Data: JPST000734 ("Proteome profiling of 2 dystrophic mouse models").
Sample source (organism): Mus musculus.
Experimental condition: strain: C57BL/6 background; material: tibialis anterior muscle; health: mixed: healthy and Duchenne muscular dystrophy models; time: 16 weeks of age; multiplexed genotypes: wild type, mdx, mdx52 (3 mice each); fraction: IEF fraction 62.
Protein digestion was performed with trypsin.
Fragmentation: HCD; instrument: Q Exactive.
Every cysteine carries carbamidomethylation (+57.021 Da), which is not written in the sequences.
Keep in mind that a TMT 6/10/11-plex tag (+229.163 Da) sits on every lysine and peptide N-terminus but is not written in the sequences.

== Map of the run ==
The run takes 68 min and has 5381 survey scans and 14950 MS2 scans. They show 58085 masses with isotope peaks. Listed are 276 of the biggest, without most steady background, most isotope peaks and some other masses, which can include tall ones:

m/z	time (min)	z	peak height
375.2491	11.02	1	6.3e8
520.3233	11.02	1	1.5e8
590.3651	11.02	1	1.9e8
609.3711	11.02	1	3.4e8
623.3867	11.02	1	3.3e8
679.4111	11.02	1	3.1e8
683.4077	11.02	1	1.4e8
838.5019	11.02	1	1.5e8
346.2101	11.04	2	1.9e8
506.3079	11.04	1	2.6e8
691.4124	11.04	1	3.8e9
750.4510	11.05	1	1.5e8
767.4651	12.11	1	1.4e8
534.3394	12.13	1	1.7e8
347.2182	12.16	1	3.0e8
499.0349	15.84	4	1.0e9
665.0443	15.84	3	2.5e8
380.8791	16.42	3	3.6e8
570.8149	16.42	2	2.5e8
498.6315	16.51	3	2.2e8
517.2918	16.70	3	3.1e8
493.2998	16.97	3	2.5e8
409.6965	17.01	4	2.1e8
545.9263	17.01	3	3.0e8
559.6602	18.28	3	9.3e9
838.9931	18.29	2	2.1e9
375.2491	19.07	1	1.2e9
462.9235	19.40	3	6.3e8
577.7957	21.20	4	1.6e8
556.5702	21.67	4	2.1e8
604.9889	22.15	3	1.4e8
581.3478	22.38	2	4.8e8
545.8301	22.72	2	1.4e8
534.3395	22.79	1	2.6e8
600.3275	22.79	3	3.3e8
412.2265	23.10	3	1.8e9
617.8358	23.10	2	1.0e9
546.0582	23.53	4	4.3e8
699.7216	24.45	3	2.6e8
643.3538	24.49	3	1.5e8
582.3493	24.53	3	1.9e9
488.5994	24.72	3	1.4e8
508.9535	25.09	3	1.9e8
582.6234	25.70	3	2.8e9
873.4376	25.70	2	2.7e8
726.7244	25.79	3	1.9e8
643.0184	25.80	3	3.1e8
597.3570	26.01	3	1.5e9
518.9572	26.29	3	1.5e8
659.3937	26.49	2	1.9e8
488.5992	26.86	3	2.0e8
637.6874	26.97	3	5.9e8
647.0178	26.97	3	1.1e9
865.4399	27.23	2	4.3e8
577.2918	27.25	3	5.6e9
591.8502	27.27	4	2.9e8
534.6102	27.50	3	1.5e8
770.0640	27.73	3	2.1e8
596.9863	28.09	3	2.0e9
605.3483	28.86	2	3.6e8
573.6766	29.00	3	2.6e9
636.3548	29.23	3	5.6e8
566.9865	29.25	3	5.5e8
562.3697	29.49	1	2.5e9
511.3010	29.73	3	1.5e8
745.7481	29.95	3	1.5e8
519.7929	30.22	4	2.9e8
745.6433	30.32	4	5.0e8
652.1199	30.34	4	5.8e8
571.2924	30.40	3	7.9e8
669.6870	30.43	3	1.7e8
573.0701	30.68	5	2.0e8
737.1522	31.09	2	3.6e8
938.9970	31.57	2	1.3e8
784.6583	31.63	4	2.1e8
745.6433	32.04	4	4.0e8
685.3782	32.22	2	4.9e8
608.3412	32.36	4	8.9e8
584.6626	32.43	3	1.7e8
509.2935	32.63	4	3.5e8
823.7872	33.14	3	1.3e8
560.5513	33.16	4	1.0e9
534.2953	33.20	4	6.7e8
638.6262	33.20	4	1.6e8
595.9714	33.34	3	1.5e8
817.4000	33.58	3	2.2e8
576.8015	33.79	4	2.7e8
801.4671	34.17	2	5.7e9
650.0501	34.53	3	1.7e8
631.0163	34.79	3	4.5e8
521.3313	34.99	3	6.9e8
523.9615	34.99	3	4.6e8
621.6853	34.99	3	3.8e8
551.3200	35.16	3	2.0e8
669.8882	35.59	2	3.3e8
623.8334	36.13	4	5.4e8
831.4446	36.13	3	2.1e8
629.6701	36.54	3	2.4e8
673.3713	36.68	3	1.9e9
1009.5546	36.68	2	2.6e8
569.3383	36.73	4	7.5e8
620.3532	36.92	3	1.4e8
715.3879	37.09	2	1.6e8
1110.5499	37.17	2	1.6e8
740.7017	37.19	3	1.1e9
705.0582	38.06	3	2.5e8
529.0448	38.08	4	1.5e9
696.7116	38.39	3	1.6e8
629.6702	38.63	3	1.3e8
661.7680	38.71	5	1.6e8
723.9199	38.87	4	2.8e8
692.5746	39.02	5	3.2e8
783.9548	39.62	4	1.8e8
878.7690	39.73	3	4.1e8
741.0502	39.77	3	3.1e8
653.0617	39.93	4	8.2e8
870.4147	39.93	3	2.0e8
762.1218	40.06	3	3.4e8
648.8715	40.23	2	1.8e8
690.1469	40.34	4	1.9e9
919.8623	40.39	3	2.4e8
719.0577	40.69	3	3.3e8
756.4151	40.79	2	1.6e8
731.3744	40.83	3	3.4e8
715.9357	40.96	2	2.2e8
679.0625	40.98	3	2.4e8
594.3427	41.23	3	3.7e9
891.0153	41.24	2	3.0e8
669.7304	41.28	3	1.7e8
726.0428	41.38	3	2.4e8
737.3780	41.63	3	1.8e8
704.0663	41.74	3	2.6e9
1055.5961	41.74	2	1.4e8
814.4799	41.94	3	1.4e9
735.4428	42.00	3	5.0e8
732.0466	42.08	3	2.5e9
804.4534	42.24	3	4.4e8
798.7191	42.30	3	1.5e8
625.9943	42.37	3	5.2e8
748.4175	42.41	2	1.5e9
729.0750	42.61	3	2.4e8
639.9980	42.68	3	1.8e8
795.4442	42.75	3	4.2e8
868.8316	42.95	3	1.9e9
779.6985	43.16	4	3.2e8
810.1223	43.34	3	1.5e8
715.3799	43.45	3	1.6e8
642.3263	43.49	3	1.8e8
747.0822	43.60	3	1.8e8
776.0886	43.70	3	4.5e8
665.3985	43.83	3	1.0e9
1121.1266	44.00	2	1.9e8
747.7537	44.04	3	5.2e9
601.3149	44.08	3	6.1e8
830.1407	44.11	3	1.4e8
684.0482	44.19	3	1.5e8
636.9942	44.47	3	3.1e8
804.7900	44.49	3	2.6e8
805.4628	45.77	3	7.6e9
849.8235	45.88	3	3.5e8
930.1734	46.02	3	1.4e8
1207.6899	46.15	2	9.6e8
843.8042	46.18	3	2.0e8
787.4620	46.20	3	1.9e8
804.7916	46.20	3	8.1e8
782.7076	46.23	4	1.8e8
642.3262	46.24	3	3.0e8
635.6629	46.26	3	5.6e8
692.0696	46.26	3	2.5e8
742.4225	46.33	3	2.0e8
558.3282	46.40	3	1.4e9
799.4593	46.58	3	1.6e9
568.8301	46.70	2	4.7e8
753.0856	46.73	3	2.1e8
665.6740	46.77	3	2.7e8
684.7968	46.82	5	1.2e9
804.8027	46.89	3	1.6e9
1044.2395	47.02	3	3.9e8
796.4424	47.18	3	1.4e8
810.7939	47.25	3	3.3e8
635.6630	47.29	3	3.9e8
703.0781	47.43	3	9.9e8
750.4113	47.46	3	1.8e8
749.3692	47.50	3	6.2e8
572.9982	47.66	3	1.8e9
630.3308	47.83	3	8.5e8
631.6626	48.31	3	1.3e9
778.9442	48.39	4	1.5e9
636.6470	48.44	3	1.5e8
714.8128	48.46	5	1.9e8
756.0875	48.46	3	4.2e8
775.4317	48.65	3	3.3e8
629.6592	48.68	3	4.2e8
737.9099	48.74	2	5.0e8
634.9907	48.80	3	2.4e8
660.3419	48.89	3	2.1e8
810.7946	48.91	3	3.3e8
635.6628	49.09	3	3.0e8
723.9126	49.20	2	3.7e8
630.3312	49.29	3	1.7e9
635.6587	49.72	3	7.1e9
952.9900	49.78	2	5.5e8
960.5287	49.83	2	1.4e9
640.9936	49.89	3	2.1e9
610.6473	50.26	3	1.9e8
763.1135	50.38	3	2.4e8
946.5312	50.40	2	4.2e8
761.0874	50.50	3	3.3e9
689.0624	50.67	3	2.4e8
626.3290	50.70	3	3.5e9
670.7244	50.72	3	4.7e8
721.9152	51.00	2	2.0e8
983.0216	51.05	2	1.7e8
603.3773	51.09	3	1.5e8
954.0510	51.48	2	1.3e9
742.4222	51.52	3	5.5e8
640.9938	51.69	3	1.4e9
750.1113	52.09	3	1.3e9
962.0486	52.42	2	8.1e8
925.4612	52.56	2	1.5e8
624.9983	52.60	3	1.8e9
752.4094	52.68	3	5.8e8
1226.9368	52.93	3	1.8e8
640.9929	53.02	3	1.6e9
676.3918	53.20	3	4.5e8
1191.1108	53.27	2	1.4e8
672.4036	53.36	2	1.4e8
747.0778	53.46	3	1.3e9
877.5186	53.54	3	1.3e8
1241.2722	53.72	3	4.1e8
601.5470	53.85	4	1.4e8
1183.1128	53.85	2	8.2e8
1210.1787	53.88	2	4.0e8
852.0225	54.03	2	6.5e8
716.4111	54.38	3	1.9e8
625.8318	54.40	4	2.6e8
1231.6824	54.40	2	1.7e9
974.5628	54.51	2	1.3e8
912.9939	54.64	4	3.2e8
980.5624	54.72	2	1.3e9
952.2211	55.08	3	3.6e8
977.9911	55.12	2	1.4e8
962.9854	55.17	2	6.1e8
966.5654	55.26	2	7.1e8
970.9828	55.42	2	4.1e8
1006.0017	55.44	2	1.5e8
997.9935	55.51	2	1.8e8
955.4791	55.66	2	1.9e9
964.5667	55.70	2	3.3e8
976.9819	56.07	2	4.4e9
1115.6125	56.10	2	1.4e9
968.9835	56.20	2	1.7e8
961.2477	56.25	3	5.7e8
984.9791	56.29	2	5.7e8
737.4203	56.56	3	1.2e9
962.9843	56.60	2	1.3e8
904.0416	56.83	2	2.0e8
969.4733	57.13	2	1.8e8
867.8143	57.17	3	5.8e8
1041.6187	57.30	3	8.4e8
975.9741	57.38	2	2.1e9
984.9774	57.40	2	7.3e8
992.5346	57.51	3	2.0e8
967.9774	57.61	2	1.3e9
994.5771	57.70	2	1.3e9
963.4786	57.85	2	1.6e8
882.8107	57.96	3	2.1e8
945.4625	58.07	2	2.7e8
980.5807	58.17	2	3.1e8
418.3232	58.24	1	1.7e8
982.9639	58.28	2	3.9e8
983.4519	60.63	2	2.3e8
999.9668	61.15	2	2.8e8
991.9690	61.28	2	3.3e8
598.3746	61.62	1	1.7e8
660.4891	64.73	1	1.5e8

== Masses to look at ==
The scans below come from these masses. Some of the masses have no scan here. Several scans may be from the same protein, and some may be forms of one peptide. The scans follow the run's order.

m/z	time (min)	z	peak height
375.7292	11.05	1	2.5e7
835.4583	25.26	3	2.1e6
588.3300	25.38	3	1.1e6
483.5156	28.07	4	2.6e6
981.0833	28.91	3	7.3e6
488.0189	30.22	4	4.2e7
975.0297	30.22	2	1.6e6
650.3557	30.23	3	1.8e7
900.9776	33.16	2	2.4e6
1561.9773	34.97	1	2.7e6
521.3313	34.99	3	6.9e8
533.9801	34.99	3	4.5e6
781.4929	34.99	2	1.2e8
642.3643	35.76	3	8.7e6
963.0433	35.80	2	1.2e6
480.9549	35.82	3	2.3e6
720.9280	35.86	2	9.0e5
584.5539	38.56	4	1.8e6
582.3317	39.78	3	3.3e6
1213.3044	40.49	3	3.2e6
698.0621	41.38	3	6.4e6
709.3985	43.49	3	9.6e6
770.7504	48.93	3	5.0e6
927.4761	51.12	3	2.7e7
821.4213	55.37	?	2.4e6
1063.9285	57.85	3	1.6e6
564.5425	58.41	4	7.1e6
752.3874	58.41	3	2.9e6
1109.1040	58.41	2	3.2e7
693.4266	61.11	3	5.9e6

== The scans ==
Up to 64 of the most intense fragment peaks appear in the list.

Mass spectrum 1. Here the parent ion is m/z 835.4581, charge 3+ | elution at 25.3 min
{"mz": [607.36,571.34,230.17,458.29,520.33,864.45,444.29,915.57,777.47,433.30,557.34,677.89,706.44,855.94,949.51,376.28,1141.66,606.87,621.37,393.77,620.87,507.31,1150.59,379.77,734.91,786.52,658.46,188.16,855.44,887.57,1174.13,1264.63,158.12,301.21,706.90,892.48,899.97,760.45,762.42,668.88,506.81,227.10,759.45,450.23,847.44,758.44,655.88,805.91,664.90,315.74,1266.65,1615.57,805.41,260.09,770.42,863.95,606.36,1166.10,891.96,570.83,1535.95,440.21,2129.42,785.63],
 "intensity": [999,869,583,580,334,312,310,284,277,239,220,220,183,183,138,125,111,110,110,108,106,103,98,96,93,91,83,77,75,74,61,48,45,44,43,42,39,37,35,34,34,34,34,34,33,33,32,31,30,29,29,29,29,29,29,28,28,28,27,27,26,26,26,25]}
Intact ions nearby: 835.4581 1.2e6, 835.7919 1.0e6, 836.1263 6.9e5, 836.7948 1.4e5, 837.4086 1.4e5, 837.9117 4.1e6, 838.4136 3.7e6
Leading candidate: AKQEPEVNGGSGDAVSSGK [high, 99%]
Protein: Nuclear autoantigenic sperm protein (Nasp, Q99MD9)
Identified fragments: y1+ (376.28), y2+ (433.30), y3+ (520.33), y4+ (607.36), y5+ (706.44), y6+ (777.47), y8+ (949.51), y11+ (1150.59), y12+ (1264.63), b1+ (301.21), b2+ (658.46), b3+ (786.52), b3++ (393.77), b4+ (915.57), b4++ (458.29), b5++ (506.81), b6+ (1141.66), b6++ (571.34), b7++ (620.87), b8++ (677.89), b10++ (734.91), b13++ (864.45), b14++ (899.97), y6-NH3+ (760.45), b8-H2O++ (668.88), b13-H2O++ (855.44), b13-NH3++ (855.94), a4+ (887.57), internal EP (227.10), internal SGD (260.09), internal PEVN (440.21), whole tag (230.17), b7++ isotope (621.37)

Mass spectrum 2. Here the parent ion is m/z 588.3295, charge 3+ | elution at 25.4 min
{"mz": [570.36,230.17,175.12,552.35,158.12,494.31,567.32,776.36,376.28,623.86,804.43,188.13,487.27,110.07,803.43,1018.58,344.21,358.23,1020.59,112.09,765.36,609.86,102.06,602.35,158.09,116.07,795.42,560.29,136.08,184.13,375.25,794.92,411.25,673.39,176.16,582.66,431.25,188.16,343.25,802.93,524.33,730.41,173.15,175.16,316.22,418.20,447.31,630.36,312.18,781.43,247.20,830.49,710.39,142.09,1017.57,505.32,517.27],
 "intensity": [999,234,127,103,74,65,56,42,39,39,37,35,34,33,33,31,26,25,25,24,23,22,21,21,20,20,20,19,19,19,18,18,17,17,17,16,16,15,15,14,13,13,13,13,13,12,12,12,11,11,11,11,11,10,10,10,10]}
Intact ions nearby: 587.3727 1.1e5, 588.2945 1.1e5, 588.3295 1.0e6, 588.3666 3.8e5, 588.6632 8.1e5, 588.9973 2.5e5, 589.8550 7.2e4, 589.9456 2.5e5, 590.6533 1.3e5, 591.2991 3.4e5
Leading candidate: NSQ[Deamidated]TDKLVNER [high, 99%]
Protein: Sodium/potassium-transporting ATPase subunit alpha-2 (Atp1a2, Q6PIE5)
Identified fragments: y1+ (175.12), y3+ (418.20), y4+ (517.27), y5+ (630.36), y6++ (494.31), y8++ (602.35), y10++ (710.39), b1+ (344.21), b2+ (431.25), b3+ (560.29), b5+ (776.36), b6++ (567.32), b7++ (623.86), b8++ (673.39), b9++ (730.41), y1-NH3+ (158.09), a1+ (316.22), parent-NH3+++ (582.66), immonium E (102.06), immonium R-NH3 (112.09), whole tag (230.17)

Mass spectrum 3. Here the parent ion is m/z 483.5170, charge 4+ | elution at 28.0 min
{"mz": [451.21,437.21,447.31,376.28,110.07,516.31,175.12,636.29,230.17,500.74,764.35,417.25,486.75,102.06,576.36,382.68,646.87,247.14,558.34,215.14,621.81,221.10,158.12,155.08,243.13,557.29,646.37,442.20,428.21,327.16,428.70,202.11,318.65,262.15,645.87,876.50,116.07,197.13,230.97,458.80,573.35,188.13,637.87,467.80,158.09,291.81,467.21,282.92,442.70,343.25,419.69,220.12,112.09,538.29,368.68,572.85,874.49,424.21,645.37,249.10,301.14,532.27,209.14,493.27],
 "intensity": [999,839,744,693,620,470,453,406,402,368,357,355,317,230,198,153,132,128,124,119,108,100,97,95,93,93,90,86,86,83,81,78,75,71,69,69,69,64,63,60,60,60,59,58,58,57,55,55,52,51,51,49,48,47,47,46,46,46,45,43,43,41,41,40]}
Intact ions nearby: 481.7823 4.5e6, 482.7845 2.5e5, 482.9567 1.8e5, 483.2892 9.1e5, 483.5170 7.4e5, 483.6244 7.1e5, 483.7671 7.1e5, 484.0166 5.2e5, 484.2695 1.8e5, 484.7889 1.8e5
Leading candidate: D[Dehydrated]GHDQHVLELEAK [low, 45%]; or DGHD[Dehydrated]QHVLELEAK [low, 45%]
The site of the modification is ambiguous.
Protein: CAP-Gly domain-containing linker protein 1 (Clip1, Q922J3)
Identified fragments for the leading candidate: y1+ (376.28), y2+ (447.31), y3+ (576.36), b4+ (636.29), b4++ (318.65), b5+ (764.35), b5++ (382.68), b6++ (451.21), b6+++ (301.14), b7++ (500.74), b8++ (557.29), b9++ (621.81), y3-H2O+ (558.34), b6-H2O++ (442.20), b6-NH3++ (442.70), a3+ (493.27), internal LE-CO (215.14), internal LE (243.13), immonium E (102.06), immonium H (110.07), whole tag (230.17)

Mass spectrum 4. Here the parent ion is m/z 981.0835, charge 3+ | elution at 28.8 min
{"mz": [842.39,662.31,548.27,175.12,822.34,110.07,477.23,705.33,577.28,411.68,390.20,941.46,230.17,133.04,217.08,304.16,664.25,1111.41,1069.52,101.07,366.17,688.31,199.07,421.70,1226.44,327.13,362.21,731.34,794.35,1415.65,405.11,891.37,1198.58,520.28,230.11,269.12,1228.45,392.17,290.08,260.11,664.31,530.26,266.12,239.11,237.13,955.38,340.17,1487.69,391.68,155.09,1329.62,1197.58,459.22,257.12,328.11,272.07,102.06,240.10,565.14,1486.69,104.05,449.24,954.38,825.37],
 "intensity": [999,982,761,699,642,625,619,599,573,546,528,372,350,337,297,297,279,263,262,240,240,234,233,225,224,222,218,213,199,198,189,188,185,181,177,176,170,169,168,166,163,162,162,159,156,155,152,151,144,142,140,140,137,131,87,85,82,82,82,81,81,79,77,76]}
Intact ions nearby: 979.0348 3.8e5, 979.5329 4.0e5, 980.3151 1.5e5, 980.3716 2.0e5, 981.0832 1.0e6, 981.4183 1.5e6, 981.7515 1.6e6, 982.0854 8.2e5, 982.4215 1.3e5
Leading candidate: CSANCCEDTQASMQQVHQCIER [high, 99%]
Protein: Protein FAM136A (Fam136a, Q9CR98)
Identified fragments: y1+ (175.12), y2+ (304.16), y4+ (577.28), y5+ (705.33), y6+ (842.39), y6++ (421.70), y7+ (941.46), y8+ (1069.52), y9+ (1197.58), y11+ (1415.65), y12+ (1486.69), b1+ (390.20), b2+ (477.23), b3+ (548.27), b4+ (662.31), b5+ (822.34), b7+ (1111.41), b8+ (1226.44), y5-NH3+ (688.31), y6-NH3+ (825.37), b2-H2O+ (459.22), b3-H2O+ (530.26), a1+ (362.21), a2+ (449.24), a3+ (520.28), a5+ (794.35), internal DT-H2O (199.07), internal DT (217.08), internal TQ (230.11), internal VH (237.13), internal QQ (257.12), internal MQ (260.11), internal HQ (266.12), internal CE-H2O (272.07), internal CE (290.08), internal CED (405.11), internal CCED (565.14), immonium Q (101.07), immonium E (102.06), immonium M (104.05), immonium H (110.07), immonium C(cam) (133.04), whole tag (230.17), y9+ isotope (1198.58)

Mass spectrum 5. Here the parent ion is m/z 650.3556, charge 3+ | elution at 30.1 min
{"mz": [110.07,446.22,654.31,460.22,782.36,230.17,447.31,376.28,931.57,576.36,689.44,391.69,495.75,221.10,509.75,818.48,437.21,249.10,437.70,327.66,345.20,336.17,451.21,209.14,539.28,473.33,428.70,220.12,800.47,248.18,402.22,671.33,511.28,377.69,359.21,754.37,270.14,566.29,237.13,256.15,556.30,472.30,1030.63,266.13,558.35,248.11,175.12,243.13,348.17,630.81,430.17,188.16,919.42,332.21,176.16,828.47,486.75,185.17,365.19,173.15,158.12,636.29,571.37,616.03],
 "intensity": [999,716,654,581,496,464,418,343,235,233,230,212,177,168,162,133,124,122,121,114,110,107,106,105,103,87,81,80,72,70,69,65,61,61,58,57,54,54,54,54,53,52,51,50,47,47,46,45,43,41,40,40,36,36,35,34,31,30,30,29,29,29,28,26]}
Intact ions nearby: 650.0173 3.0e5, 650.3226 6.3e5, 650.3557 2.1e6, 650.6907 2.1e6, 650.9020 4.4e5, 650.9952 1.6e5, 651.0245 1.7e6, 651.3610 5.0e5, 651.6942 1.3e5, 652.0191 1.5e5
Leading candidate: DGHDQHVLELEAK [high, 99%]
Protein: CAP-Gly domain-containing linker protein 1 (Clip1, Q922J3)
Identified fragments: y1+ (376.28), y2+ (447.31), y3+ (576.36), y4+ (689.44), y5+ (818.48), y6+ (931.57), y7+ (1030.63), b1+ (345.20), b2+ (402.22), b3+ (539.28), b3++ (270.14), b4+ (654.31), b4++ (327.66), b5+ (782.36), b5++ (391.69), b6+ (919.42), b6++ (460.22), b7++ (509.75), b8++ (566.29), b9++ (630.81), y3-H2O+ (558.35), y5-H2O+ (800.47), b4-H2O+ (636.29), b6-H2O++ (451.21), a3+ (511.28), a5+ (754.37), internal HV-CO (209.14), internal HV (237.13), internal LE (243.13), internal QH (266.13), internal QHV (365.19), immonium H (110.07), whole tag (230.17)

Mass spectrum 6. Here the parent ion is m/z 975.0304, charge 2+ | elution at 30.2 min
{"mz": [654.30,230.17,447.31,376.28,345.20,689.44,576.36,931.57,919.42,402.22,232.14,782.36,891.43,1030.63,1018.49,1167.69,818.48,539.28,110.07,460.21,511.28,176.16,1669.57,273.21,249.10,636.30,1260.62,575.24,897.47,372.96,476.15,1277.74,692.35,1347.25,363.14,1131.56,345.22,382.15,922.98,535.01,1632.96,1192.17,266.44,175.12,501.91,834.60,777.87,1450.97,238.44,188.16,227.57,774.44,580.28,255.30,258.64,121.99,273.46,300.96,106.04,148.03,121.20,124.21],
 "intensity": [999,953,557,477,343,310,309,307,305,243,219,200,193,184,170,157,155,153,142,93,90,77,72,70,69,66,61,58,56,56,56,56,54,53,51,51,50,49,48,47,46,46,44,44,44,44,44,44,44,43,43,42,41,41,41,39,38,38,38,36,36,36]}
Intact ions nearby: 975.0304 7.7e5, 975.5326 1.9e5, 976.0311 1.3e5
The same neutral mass as scan 5, in a different charge state and at about the same time. The peaks in common include that scan's b6++, y1+, y2+, y3+, y4+, y5+, y6+ and y7+.
Leading candidate: DGHDQHVLELEAK [high, 99%]
Protein: CAP-Gly domain-containing linker protein 1 (Clip1, Q922J3)
Identified fragments: y1+ (376.28), y2+ (447.31), y3+ (576.36), y4+ (689.44), y5+ (818.48), y6+ (931.57), y7+ (1030.63), y8+ (1167.69), b1+ (345.20), b2+ (402.22), b3+ (539.28), b4+ (654.30), b5+ (782.36), b6+ (919.42), b6++ (460.21), b7+ (1018.49), b8+ (1131.56), b9+ (1260.62), y9-H2O+ (1277.74), b4-H2O+ (636.30), a3+ (511.28), a6+ (891.43), immonium H (110.07), whole tag (230.17)

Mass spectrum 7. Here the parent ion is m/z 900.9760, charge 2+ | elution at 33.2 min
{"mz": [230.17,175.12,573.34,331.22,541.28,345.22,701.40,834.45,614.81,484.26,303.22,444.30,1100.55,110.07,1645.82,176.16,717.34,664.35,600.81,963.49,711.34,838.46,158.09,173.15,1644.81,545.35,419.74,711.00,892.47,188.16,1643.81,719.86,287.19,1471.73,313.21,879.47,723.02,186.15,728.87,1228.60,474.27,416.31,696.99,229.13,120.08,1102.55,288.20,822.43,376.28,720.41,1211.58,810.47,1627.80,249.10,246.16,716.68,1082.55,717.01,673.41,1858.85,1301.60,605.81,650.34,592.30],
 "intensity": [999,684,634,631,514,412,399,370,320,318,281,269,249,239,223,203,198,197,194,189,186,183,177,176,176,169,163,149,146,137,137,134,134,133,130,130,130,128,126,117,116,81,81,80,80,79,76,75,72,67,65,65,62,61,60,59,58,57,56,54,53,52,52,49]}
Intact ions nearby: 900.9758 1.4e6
Leading candidate: TLEQHENFVEVAR [high, 99%]
Protein: Ankyrin-1 (Ank1, Q02357)
Identified fragments: y1+ (175.12), y2+ (246.16), y3+ (345.22), y4+ (474.27), y6+ (720.41), y7+ (834.45), y8+ (963.49), y9+ (1100.55), b1+ (331.22), b2+ (444.30), b3+ (573.34), b4+ (701.40), b5+ (838.46), b6++ (484.26), b7++ (541.28), b8++ (614.81), b9++ (664.35), b10++ (728.87), y1-NH3+ (158.09), y2-NH3+ (229.13), y9-H2O+ (1082.55), b8-NH3+ (1211.58), b8-H2O++ (605.81), b10-H2O++ (719.86), a1+ (303.22), a2+ (416.31), a3+ (545.35), a4+ (673.41), a5+ (810.47), parent-NH3++ (892.47), immonium H (110.07), immonium F (120.08), whole tag (230.17)

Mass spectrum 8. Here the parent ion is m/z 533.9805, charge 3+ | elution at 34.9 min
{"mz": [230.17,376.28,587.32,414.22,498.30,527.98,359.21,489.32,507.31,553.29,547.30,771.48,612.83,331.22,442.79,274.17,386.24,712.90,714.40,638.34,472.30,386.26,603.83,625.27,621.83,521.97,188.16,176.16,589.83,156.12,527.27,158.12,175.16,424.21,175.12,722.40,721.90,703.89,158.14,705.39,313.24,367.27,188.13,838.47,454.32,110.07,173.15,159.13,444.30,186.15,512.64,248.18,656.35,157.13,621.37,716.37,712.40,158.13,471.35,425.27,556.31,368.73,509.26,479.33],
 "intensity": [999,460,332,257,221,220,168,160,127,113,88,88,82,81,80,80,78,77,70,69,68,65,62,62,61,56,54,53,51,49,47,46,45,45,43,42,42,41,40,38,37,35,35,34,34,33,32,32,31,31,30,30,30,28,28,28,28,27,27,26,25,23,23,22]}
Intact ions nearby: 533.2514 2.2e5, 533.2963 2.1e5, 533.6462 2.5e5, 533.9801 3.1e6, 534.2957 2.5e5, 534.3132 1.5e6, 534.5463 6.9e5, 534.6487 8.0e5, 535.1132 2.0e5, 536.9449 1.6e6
Leading candidate: unidentified

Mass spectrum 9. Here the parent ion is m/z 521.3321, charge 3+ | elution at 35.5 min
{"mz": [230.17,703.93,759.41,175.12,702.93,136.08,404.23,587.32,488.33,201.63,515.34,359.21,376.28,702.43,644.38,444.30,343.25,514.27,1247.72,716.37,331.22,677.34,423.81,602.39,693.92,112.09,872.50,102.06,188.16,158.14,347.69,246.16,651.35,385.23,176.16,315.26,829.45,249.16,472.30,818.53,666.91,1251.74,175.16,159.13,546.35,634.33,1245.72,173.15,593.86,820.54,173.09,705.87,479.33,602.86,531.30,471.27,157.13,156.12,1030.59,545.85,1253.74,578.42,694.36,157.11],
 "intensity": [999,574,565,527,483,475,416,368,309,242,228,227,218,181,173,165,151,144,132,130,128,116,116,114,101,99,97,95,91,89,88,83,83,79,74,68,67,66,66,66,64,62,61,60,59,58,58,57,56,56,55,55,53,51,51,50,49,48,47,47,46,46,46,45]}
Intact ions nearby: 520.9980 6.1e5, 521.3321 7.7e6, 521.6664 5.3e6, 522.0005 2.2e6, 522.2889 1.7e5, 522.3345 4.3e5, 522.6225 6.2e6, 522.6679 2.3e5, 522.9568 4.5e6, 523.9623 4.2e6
Leading candidate: ELDELKK [high, 99%]
Protein: Sodium/potassium-transporting ATPase subunit alpha-2 (Atp1a2, Q6PIE5)
Identified fragments: y1+ (376.28), y3++ (423.81), y4++ (488.33), y5++ (545.85), y6++ (602.39), b1+ (359.21), b2+ (472.30), b3+ (587.32), b4+ (716.37), b5+ (829.45), b6++ (593.86), y4-H2O++ (479.33), a1+ (331.22), a2+ (444.30), immonium E (102.06), whole tag (230.17), y5++ isotope (546.35)

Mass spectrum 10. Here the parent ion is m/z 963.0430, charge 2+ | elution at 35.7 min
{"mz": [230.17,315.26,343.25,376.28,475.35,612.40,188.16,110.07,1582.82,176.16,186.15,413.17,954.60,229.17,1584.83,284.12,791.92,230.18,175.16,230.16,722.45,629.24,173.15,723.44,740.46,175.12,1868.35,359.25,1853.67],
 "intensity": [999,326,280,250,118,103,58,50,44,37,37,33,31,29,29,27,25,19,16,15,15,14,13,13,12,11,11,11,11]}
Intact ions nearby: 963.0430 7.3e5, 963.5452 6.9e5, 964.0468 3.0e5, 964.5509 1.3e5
Leading candidate: IPGEETDTIQHVK [high, 99%]
Protein: Carnitine O-palmitoyltransferase 1, liver isoform (Cpt1a, P97742)
Identified fragments: y1+ (376.28), y2+ (475.35), y3+ (612.40), y4+ (740.46), y6+ (954.60), y12+ (1582.82), y12++ (791.92), b1+ (343.25), y1-NH3+ (359.25), y4-H2O+ (722.45), y4-NH3+ (723.44), a1+ (315.26), internal PGE (284.12), internal PGEE (413.17), internal PGEETD (629.24), immonium H (110.07), whole tag (230.17)

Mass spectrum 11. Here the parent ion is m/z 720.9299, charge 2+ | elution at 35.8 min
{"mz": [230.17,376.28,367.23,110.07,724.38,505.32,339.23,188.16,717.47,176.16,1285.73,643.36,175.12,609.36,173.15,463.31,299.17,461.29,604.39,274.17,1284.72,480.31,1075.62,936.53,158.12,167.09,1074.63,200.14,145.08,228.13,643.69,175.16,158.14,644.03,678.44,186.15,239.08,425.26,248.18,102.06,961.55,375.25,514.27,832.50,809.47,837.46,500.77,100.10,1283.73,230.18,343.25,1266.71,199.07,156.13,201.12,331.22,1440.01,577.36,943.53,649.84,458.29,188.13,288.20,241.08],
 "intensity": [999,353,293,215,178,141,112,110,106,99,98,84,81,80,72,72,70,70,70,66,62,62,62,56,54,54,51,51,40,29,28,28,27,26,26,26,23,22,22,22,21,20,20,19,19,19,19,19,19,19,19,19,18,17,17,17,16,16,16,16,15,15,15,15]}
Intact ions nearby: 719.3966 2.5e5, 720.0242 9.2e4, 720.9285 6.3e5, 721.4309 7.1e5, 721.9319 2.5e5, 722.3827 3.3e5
Leading candidate: HLEDIVEK [high, 99%]
Protein: Ribosome-binding protein 1 (Rrbp1, Q99PL5)
Identified fragments: y1+ (376.28), y2+ (505.32), y3+ (604.39), y4+ (717.47), y5+ (832.50), y6+ (961.55), y7+ (1074.63), b1+ (367.23), b2+ (480.31), b3+ (609.36), b4+ (724.38), b5+ (837.46), b6+ (936.53), y6-H2O+ (943.53), a1+ (339.23), a5+ (809.47), immonium E (102.06), immonium H (110.07), whole tag (230.17), y7+ isotope (1075.62)

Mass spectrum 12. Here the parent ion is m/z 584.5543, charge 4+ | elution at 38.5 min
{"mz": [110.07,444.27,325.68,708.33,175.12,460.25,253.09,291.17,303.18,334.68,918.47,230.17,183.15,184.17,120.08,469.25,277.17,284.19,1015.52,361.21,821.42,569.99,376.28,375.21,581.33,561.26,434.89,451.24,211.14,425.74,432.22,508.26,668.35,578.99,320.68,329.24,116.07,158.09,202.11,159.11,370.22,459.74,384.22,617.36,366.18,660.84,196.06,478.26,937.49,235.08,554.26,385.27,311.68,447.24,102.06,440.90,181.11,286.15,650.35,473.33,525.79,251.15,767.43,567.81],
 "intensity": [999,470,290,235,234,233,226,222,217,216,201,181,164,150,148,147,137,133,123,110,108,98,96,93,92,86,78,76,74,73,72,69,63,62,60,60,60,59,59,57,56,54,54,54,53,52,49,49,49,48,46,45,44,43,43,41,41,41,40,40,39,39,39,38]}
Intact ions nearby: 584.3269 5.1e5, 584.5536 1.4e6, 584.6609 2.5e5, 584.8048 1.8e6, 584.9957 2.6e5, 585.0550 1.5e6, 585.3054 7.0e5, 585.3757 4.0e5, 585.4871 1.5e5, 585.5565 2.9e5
Leading candidate: VDHSVTSLHDPPLFEEQR [high, 99%]
Protein: Extracellular matrix protein 1 (Ecm1, Q61508)
Identified fragments: y1+ (175.12), y2+ (303.18), y3+ (432.22), y4+ (561.26), y5+ (708.33), y6+ (821.42), y7+ (918.47), y7++ (459.74), y8+ (1015.52), y8++ (508.26), b1+ (329.24), b2+ (444.27), b3+ (581.33), b3++ (291.17), b4+ (668.35), b4++ (334.68), b5+ (767.43), b5++ (384.22), b7++ (478.26), b10++ (660.84), b10+++ (440.90), y1-NH3+ (158.09), y2-NH3+ (286.15), b4-H2O+ (650.35), b4-H2O++ (325.68), b5-H2O++ (375.21), b6-H2O++ (425.74), b7-H2O+ (937.49), b7-H2O++ (469.25), b8-H2O++ (525.79), internal PL-CO (183.15), internal PL (211.14), internal LH (251.15), internal DH (253.09), internal LHD (366.18), immonium E (102.06), immonium H (110.07), immonium F (120.08), whole tag (230.17)

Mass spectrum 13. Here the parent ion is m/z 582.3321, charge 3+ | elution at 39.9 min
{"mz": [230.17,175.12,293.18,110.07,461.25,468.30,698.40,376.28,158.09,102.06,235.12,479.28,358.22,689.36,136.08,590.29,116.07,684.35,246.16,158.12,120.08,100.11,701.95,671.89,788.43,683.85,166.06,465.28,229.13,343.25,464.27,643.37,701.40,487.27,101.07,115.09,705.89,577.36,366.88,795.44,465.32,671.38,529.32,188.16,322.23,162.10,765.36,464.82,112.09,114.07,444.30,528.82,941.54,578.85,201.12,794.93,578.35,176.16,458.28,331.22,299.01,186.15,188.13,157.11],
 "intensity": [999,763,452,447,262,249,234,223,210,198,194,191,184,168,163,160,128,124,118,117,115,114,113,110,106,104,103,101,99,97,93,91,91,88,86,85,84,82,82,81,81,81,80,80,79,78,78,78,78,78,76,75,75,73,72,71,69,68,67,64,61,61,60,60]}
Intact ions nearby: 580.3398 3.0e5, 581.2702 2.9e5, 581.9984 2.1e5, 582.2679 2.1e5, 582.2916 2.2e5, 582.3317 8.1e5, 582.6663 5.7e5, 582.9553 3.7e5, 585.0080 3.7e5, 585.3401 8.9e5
Leading candidate: TIRDLEVVEGSAAR [high, 99%]
Protein: Myosin light chain kinase, smooth muscle (Mylk, Q6PDN3)
Identified fragments: y1+ (175.12), y2+ (246.16), y5+ (461.25), y6+ (590.29), y7+ (689.36), y8+ (788.43), b1+ (331.22), b2+ (444.30), b4++ (358.22), b6++ (479.28), b7++ (528.82), b8++ (578.35), b10++ (671.38), y1-H2O+ (157.11), y1-NH3+ (158.09), y2-NH3+ (229.13), b4-NH3+ (698.40), b11-H2O++ (705.89), immonium E (102.06), immonium R-NH3 (112.09), whole tag (230.17), b7++ isotope (529.32), b8++ isotope (578.85), b10++ isotope (671.89)

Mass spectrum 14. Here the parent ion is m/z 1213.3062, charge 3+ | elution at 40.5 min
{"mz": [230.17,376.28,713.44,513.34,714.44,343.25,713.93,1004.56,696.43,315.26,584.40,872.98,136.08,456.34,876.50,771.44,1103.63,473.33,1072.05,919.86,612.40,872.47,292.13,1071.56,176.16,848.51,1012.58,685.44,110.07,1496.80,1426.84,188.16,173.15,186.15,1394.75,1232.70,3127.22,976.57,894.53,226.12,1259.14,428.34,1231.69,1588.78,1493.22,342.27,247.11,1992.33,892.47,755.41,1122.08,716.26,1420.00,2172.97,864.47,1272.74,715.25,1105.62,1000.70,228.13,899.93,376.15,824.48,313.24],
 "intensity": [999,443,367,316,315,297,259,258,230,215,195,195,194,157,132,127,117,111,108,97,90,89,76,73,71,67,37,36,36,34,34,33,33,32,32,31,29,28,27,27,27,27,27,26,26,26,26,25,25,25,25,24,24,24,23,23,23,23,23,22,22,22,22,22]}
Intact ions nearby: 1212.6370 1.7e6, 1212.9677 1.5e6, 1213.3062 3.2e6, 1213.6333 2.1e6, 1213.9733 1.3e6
Leading candidate: ILQEYQVQYTPQGDSDDGKGNQTVHK at M+2 [fairly high, 85%]; or ILQEYQVQYTPQ[Deamidated]GDSDDGKGNQTVHK at M+1 [very low, 15%]
The extra dalton could be deamidation or an isotope peak.
Protein: Glutaminase kidney isoform, mitochondrial (Gls, D3Z7P3)
Identified fragments for the leading candidate: y1+ (376.28), y2+ (513.34), y3+ (612.40), y7+ (1012.58), y9+ (1426.84), y9++ (713.93), y10++ (771.44), y12++ (872.47), b1+ (343.25), b2+ (456.34), b3+ (584.40), b4+ (713.44), b5+ (876.50), b6+ (1004.56), b7+ (1103.63), b8+ (1231.69), b9+ (1394.75), y5-NH3+ (824.48), a1+ (315.26), a2+ (428.34), a4+ (685.44), a5+ (848.51), a6+ (976.57), internal PQ (226.12), internal QV (228.13), internal YQ (292.13), immonium H (110.07), immonium Y (136.08), whole tag (230.17), y9++ isotope (714.44), y12++ isotope (872.98), b8+ isotope (1232.70)

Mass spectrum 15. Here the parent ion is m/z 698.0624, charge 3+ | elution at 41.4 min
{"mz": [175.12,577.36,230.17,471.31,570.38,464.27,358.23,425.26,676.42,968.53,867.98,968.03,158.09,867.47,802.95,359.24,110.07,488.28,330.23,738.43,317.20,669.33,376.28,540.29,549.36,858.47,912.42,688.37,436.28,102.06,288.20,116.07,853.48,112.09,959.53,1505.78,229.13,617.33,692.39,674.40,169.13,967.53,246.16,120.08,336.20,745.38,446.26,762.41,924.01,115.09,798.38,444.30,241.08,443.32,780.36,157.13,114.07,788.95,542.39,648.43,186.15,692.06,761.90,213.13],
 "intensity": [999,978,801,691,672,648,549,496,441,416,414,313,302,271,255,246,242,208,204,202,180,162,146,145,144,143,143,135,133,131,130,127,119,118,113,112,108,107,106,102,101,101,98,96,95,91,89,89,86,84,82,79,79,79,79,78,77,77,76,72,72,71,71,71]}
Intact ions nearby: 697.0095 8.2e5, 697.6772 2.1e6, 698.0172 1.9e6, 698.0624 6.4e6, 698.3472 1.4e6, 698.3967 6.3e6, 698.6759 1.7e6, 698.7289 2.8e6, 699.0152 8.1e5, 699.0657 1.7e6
Leading candidate: QLVPVRD[Dehydrated]QSLQEELAR [medium, 70%]; or QLVPVRDQS[Dehydrated]LQEELAR [very low, 15%]
The site of the modification is ambiguous.
Protein: Alpha-actinin-2 (Actn2, Q9JI91)
Identified fragments for the leading candidate: y1+ (175.12), y2+ (246.16), y3+ (359.24), y4+ (488.28), y5+ (617.33), y6+ (745.38), y7+ (858.47), y13++ (761.90), y15++ (867.98), b1+ (358.23), b2+ (471.31), b3+ (570.38), b10++ (674.40), b11++ (738.43), b12++ (802.95), b13++ (867.47), b14++ (924.01), b15++ (959.53), y1-NH3+ (158.09), y2-NH3+ (229.13), y13-NH3+ (1505.78), a1+ (330.23), a2+ (443.32), a3+ (542.39), parent-H2O+++ (692.06), parent-NH3+++ (692.39), immonium E (102.06), immonium R-NH3 (112.09), whole tag (230.17), y13++ isotope (762.41)

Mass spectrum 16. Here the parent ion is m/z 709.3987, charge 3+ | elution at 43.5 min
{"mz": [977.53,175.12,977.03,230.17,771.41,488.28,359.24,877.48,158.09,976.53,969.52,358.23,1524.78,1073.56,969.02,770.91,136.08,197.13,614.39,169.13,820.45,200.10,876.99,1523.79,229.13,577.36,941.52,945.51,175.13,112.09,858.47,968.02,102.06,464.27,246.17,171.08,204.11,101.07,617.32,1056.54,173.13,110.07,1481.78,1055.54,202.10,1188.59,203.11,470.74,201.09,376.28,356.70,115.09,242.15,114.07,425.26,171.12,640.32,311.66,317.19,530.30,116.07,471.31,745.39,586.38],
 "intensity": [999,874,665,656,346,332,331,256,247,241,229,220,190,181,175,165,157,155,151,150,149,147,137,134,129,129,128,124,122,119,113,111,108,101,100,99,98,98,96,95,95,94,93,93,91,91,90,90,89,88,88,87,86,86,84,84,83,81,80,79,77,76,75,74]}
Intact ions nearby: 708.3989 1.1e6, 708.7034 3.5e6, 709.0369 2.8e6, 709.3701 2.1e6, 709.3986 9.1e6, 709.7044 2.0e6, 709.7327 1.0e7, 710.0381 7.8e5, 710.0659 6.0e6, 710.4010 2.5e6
Leading candidate: no peptide assigned

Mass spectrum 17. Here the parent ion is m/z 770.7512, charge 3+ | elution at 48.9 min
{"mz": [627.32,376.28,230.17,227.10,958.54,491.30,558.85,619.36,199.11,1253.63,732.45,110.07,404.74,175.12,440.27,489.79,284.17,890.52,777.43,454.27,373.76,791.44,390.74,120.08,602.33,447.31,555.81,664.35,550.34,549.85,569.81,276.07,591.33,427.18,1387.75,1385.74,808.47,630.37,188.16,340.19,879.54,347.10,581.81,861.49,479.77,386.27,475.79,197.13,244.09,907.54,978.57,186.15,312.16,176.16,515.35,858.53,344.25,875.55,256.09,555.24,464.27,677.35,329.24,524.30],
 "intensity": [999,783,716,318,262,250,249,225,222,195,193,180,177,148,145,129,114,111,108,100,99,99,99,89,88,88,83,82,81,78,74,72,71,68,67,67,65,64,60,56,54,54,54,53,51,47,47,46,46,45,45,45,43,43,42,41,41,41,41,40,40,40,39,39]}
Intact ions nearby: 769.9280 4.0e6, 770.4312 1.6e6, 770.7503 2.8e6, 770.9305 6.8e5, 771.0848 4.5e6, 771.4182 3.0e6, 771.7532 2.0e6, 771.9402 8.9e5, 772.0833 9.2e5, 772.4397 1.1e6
Leading candidate: RFFQVACDVPELQDK [high, 99%]
Protein: Ras GTPase-activating-like protein IQGAP1 (Iqgap1, Q9JKF1)
Identified fragments: y1+ (376.28), y2+ (491.30), y3+ (619.36), y4+ (732.45), y5+ (861.49), y6+ (958.54), y6++ (479.77), b1+ (386.27), b4+ (808.47), b4++ (404.74), b5+ (907.54), b5++ (454.27), b6+ (978.57), b6++ (489.79), b7++ (569.81), b8+ (1253.63), b8++ (627.32), y3-NH3+ (602.33), b4-NH3+ (791.44), b5-NH3+ (890.52), a5+ (879.54), internal VP (197.13), internal PE-CO (199.11), internal PE (227.10), internal QD (244.09), internal CD (276.07), internal DVP (312.16), internal PEL (340.19), internal ACD (347.10), immonium F (120.08), whole tag (230.17)

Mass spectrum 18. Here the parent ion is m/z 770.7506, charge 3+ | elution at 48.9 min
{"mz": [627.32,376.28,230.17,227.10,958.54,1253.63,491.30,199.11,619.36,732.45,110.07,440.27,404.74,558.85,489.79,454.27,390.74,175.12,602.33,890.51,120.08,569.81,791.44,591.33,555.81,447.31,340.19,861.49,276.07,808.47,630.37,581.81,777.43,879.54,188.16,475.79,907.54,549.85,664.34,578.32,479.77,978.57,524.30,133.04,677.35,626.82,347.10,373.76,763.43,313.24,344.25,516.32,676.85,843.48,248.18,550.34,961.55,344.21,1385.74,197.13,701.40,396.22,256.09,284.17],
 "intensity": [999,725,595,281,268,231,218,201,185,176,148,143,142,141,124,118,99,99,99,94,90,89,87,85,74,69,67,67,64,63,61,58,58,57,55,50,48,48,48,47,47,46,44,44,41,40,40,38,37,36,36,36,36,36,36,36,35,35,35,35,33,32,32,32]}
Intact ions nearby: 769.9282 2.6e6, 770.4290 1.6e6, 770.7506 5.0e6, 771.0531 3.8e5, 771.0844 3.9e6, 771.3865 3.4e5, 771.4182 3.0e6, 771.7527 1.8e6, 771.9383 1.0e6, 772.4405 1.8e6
Same precursor as scan 17 and at about the same time. The peaks in common include scan 17's b8++, y1+, y2+, y3+, y4+, y5+, y6+ and y6++.
Leading candidate: RFFQVACDVPELQDK [high, 99%]
Protein: Ras GTPase-activating-like protein IQGAP1 (Iqgap1, Q9JKF1)
Identified fragments: y1+ (376.28), y2+ (491.30), y3+ (619.36), y4+ (732.45), y5+ (861.49), y6+ (958.54), y6++ (479.77), b4+ (808.47), b4++ (404.74), b5+ (907.54), b5++ (454.27), b6+ (978.57), b6++ (489.79), b7++ (569.81), b8+ (1253.63), b8++ (627.32), b9++ (676.85), y3-NH3+ (602.33), y5-H2O+ (843.48), b2-NH3+ (516.32), b4-NH3+ (791.44), b4-NH3++ (396.22), b5-NH3+ (890.51), b6-NH3+ (961.55), a5+ (879.54), internal VP (197.13), internal PE-CO (199.11), internal PE (227.10), internal CD (276.07), internal PEL (340.19), internal ACD (347.10), immonium F (120.08), immonium C(cam) (133.04), whole tag (230.17), b9++ isotope (677.35)

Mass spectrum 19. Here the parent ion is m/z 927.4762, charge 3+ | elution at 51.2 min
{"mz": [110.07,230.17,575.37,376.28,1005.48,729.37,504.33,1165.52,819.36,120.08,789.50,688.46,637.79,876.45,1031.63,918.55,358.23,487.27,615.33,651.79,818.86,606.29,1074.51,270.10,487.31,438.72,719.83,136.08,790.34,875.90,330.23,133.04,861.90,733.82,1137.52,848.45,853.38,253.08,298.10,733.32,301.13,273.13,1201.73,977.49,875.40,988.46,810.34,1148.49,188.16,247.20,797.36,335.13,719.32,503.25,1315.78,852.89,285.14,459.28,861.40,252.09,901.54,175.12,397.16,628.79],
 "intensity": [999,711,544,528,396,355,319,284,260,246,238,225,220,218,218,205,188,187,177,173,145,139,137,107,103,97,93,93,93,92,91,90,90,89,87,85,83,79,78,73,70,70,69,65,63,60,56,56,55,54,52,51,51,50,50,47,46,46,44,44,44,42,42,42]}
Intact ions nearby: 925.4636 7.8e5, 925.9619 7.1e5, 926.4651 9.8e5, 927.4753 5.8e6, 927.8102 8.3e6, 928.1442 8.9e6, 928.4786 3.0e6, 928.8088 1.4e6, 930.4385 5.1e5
Leading candidate: QEQNFECHYNGILETLAQK [high, 99%]
Protein: Fibronectin type III and SPRY domain-containing protein 2 (Fsd2, Q8BZ52)
Identified fragments: y1+ (376.28), y2+ (504.33), y3+ (575.37), y4+ (688.46), y5+ (789.50), y6+ (918.55), y7+ (1031.63), y9+ (1201.73), y10+ (1315.78), b1+ (358.23), b2+ (487.27), b3+ (615.33), b4+ (729.37), b5+ (876.45), b6+ (1005.48), b7+ (1165.52), b8++ (651.79), b9++ (733.32), b10++ (790.34), b11++ (818.86), b12++ (875.40), y2-NH3+ (487.31), b6-NH3+ (988.46), b7-NH3+ (1148.49), b11-NH3++ (810.34), a1+ (330.23), a2+ (459.28), a5+ (848.45), a6+ (977.49), a7+ (1137.52), internal CH-CO (270.10), internal HY-CO (273.13), internal CH (298.10), internal HY (301.13), internal YNG (335.13), immonium H (110.07), immonium F (120.08), immonium C(cam) (133.04), immonium Y (136.08), whole tag (230.17), b9++ isotope (733.82), b11++ isotope (819.36), b12++ isotope (875.90)

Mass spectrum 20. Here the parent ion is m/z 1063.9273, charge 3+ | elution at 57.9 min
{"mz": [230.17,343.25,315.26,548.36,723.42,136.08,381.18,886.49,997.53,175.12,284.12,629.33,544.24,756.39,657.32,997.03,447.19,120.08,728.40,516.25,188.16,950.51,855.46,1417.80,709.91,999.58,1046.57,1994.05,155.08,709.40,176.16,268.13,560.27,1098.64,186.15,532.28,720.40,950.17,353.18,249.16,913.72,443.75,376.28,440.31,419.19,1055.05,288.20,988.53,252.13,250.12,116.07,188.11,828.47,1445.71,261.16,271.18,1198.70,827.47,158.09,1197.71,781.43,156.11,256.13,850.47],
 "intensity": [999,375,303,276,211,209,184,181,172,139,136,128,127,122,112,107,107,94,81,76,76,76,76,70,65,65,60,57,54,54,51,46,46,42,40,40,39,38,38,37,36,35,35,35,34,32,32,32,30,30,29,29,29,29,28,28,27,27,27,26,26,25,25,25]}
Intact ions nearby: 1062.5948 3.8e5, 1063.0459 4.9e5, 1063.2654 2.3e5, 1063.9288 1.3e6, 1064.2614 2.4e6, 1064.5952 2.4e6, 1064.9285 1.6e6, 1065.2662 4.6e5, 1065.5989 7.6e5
Leading candidate: LPPGEYIVVPSTFE[Methyl]PNKEGDFLLR [fairly high, 85%]
Protein: Calpain-1 catalytic subunit (Capn1, O35350)
Identified fragments: y1+ (175.12), y2+ (288.20), y4+ (548.36), y6+ (720.40), y10+ (1417.80), y10++ (709.40), y15++ (997.03), y16++ (1046.57), b1+ (343.25), b2+ (440.31), b5+ (723.42), b6+ (886.49), b7+ (999.58), b8+ (1098.64), b9+ (1197.71), y1-NH3+ (158.09), y2-NH3+ (271.18), y15-NH3++ (988.53), a1+ (315.26), internal PG (155.08), internal PPG (252.13), internal FL (261.16), internal PGE (284.12), internal PPGE (381.18), internal PGEY (447.19), internal PPGEY (544.24), internal PGEYI (560.27), internal PPGEYI (657.32), immonium F (120.08), immonium Y (136.08), whole tag (230.17), y10++ isotope (709.91), y15++ isotope (997.53), b9+ isotope (1198.70)

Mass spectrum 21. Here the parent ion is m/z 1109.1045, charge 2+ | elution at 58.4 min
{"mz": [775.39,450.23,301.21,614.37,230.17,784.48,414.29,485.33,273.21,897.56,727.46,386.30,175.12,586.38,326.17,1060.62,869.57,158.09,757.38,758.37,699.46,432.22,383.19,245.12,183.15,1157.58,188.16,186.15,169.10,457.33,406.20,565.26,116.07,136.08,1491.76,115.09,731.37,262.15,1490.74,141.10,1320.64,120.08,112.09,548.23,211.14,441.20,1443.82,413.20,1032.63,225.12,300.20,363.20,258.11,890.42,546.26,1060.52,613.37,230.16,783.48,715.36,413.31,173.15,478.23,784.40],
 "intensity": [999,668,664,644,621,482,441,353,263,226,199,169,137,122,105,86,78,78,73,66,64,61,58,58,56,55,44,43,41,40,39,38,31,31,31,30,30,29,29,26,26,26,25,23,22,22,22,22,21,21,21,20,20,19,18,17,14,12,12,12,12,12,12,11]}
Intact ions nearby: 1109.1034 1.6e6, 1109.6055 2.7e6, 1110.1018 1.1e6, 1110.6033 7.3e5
Leading candidate: AIAELGIYPAVDPLDSTSR [high, 99%]
Protein: ATP synthase F(1) complex catalytic subunit beta, mitochondrial (Atp5f1b, P56480)
Identified fragments: y1+ (175.12), y2+ (262.15), y3+ (363.20), y4+ (450.23), y5+ (565.26), y7+ (775.39), y8+ (890.42), y10+ (1060.52), y11+ (1157.58), y12+ (1320.64), y14+ (1490.74), b1+ (301.21), b2+ (414.29), b3+ (485.33), b4+ (614.37), b5+ (727.46), b6+ (784.48), b7+ (897.56), b8+ (1060.62), y1-NH3+ (158.09), y2-NH3+ (245.12), y4-H2O+ (432.22), y5-NH3+ (548.23), y7-H2O+ (757.38), y7-NH3+ (758.37), a1+ (273.21), a2+ (386.30), a3+ (457.33), a4+ (586.38), a5+ (699.46), a7+ (869.57), a8+ (1032.63), internal PA-CO (141.10), internal PA (169.10), internal PL-CO (183.15), internal PL (211.14), internal DPL (326.17), internal PAVD (383.19), internal PLDS (413.20), internal DPLD (441.20), immonium R-NH3 (112.09), immonium Y (136.08), whole tag (230.17), y14+ isotope (1491.76)

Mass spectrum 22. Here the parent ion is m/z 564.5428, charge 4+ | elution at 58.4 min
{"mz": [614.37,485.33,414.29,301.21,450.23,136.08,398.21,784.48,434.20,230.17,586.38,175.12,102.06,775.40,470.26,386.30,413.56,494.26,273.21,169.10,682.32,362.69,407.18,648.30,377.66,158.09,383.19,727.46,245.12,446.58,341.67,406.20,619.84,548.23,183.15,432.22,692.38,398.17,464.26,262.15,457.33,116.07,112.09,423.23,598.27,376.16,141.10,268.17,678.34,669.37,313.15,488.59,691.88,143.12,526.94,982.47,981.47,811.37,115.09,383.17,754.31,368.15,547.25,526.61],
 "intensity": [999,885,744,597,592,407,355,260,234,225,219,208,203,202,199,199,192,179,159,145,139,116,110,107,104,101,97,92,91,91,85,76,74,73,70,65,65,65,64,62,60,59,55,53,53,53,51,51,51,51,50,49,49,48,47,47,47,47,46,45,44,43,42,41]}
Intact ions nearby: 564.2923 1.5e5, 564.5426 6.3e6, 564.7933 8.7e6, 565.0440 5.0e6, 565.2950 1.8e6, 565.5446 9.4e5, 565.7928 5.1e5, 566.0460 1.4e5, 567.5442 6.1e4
Compared with scan 21, the neutral mass is about 37.95 Da heavier. Shared peaks include that scan's b3+, b4+, b5+, b6+, y1+, y2+, y4+ and y7+.
Leading candidate: AIAELGIYPAVDPLDSTSR plus a calcium ion in place of two protons (+37.947 Da), site not determined [fairly high, 90%]
Protein: ATP synthase F(1) complex catalytic subunit beta, mitochondrial (Atp5f1b, P56480)
Identified fragments: y1+ (175.12), y2+ (262.15), y4+ (450.23), y6+ (678.34), y7+ (775.40), y11++ (598.27), b1+ (301.21), b2+ (414.29), b3+ (485.33), b4+ (614.37), b5+ (727.46), b6+ (784.48), y1-NH3+ (158.09), y2-NH3+ (245.12), y4-H2O+ (432.22), y5-H2O+ (547.25), y5-NH3+ (548.23), a1+ (273.21), a2+ (386.30), a3+ (457.33), a4+ (586.38), internal PA-CO (141.10), internal PA (169.10), internal PAV (268.17), immonium E (102.06), immonium R-NH3 (112.09), immonium Y (136.08), whole tag (230.17)

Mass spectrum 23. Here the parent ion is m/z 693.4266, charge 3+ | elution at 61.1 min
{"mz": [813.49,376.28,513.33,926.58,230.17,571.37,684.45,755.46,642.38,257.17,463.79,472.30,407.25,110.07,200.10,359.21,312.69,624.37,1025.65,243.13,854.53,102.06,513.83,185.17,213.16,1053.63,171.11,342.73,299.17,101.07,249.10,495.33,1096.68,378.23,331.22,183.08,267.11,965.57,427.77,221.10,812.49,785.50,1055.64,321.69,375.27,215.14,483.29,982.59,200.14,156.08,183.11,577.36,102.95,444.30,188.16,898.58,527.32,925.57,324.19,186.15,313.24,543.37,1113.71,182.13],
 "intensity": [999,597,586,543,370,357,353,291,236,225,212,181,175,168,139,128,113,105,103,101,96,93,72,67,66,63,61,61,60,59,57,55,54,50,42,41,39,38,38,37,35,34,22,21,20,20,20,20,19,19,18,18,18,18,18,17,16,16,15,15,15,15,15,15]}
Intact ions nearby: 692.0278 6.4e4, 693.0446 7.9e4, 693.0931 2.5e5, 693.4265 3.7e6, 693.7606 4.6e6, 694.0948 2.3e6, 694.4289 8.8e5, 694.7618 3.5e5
Leading candidate: EIVLELVAQVLEHK [high, 99%]
Protein: Calsequestrin-2 (Casq2, O09161)
Identified fragments: y1+ (376.28), y2+ (513.33), y2++ (257.17), y3+ (642.38), y3++ (321.69), y4+ (755.46), y4++ (378.23), y5+ (854.53), y5++ (427.77), y6+ (982.59), y7+ (1053.63), y7++ (527.32), b1+ (359.21), b2+ (472.30), b3+ (571.37), b4+ (684.45), b5+ (813.49), b6+ (926.58), b7+ (1025.65), b8+ (1096.68), y2-H2O+ (495.33), y3-H2O+ (624.37), y3-H2O++ (312.69), y6-NH3+ (965.57), y6-NH3++ (483.29), a1+ (331.22), a2+ (444.30), a3+ (543.37), a5+ (785.50), a6+ (898.58), internal VA (171.11), internal IV-CO (185.17), internal AQ (200.10), internal IV (213.16), internal LE-CO (215.14), internal LE (243.13), internal EH-H2O (249.10), internal EH (267.11), internal VAQ (299.17), immonium Q (101.07), immonium E (102.06), immonium H (110.07), whole tag (230.17)

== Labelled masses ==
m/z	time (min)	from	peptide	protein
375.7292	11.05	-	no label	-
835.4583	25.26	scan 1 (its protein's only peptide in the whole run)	AKQEPEVNGGSGDAVSSGK	Nasp (rests on one peptide)
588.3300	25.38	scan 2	NSQ[Deamidated]TDKLVNER	Atp1a2
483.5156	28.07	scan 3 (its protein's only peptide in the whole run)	D[Dehydrated]GHDQHVLELEAK (site uncertain)	Clip1 (rests on one peptide)
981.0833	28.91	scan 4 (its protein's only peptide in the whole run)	CSANCCEDTQASMQQVHQCIER	Fam136a (rests on one peptide)
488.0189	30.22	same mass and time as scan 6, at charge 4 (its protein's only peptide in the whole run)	DGHDQHVLELEAK	Clip1 (rests on one peptide)
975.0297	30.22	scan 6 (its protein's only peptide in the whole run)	DGHDQHVLELEAK	Clip1 (rests on one peptide)
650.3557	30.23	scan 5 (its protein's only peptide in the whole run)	DGHDQHVLELEAK	Clip1 (rests on one peptide)
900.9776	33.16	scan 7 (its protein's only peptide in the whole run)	TLEQHENFVEVAR	Ank1 (rests on one peptide)
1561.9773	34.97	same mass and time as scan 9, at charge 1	ELDELKK	Atp1a2
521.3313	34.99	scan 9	ELDELKK	Atp1a2
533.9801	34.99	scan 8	no label	-
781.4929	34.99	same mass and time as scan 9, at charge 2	ELDELKK	Atp1a2
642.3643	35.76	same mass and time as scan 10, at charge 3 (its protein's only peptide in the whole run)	IPGEETDTIQHVK	Cpt1a (rests on one peptide)
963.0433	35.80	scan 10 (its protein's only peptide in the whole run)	IPGEETDTIQHVK	Cpt1a (rests on one peptide)
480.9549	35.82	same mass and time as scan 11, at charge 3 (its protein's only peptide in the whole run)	HLEDIVEK	Rrbp1 (rests on one peptide)
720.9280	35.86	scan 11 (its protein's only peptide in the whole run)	HLEDIVEK	Rrbp1 (rests on one peptide)
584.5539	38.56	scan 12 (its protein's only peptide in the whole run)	VDHSVTSLHDPPLFEEQR	Ecm1 (rests on one peptide)
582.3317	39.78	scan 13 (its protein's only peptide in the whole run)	TIRDLEVVEGSAAR	Mylk (rests on one peptide)
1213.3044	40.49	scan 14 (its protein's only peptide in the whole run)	ILQEYQVQYTPQGDSDDGKGNQTVHK at M+2	Gls (rests on one peptide)
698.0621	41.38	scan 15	QLVPVRD[Dehydrated]QSLQEELAR (site uncertain)	Actn2
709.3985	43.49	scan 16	no label	-
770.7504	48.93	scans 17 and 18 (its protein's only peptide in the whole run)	RFFQVACDVPELQDK	Iqgap1 (rests on one peptide)
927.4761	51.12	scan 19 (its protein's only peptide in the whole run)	QEQNFECHYNGILETLAQK	Fsd2 (rests on one peptide)
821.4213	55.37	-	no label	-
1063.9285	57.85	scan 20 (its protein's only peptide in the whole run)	LPPGEYIVVPSTFE[Methyl]PNKEGDFLLR	Capn1 (rests on one peptide)
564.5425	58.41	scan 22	AIAELGIYPAVDPLDSTSR, carrying a calcium ion in place of two protons (+37.947 Da) at an undetermined site	Atp5f1b
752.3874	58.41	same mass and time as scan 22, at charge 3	AIAELGIYPAVDPLDSTSR, carrying a calcium ion in place of two protons (+37.947 Da) at an undetermined site	Atp5f1b
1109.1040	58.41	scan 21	AIAELGIYPAVDPLDSTSR	Atp5f1b
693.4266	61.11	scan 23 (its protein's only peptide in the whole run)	EIVLELVAQVLEHK	Casq2 (rests on one peptide)

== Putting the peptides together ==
- Scans 2 and 9: 2 peptides of Sodium/potassium-transporting ATPase subunit alpha-2 (Atp1a2, Q6PIE5). These scans cover residues 29-35 and 835-845 of its 1020 residues.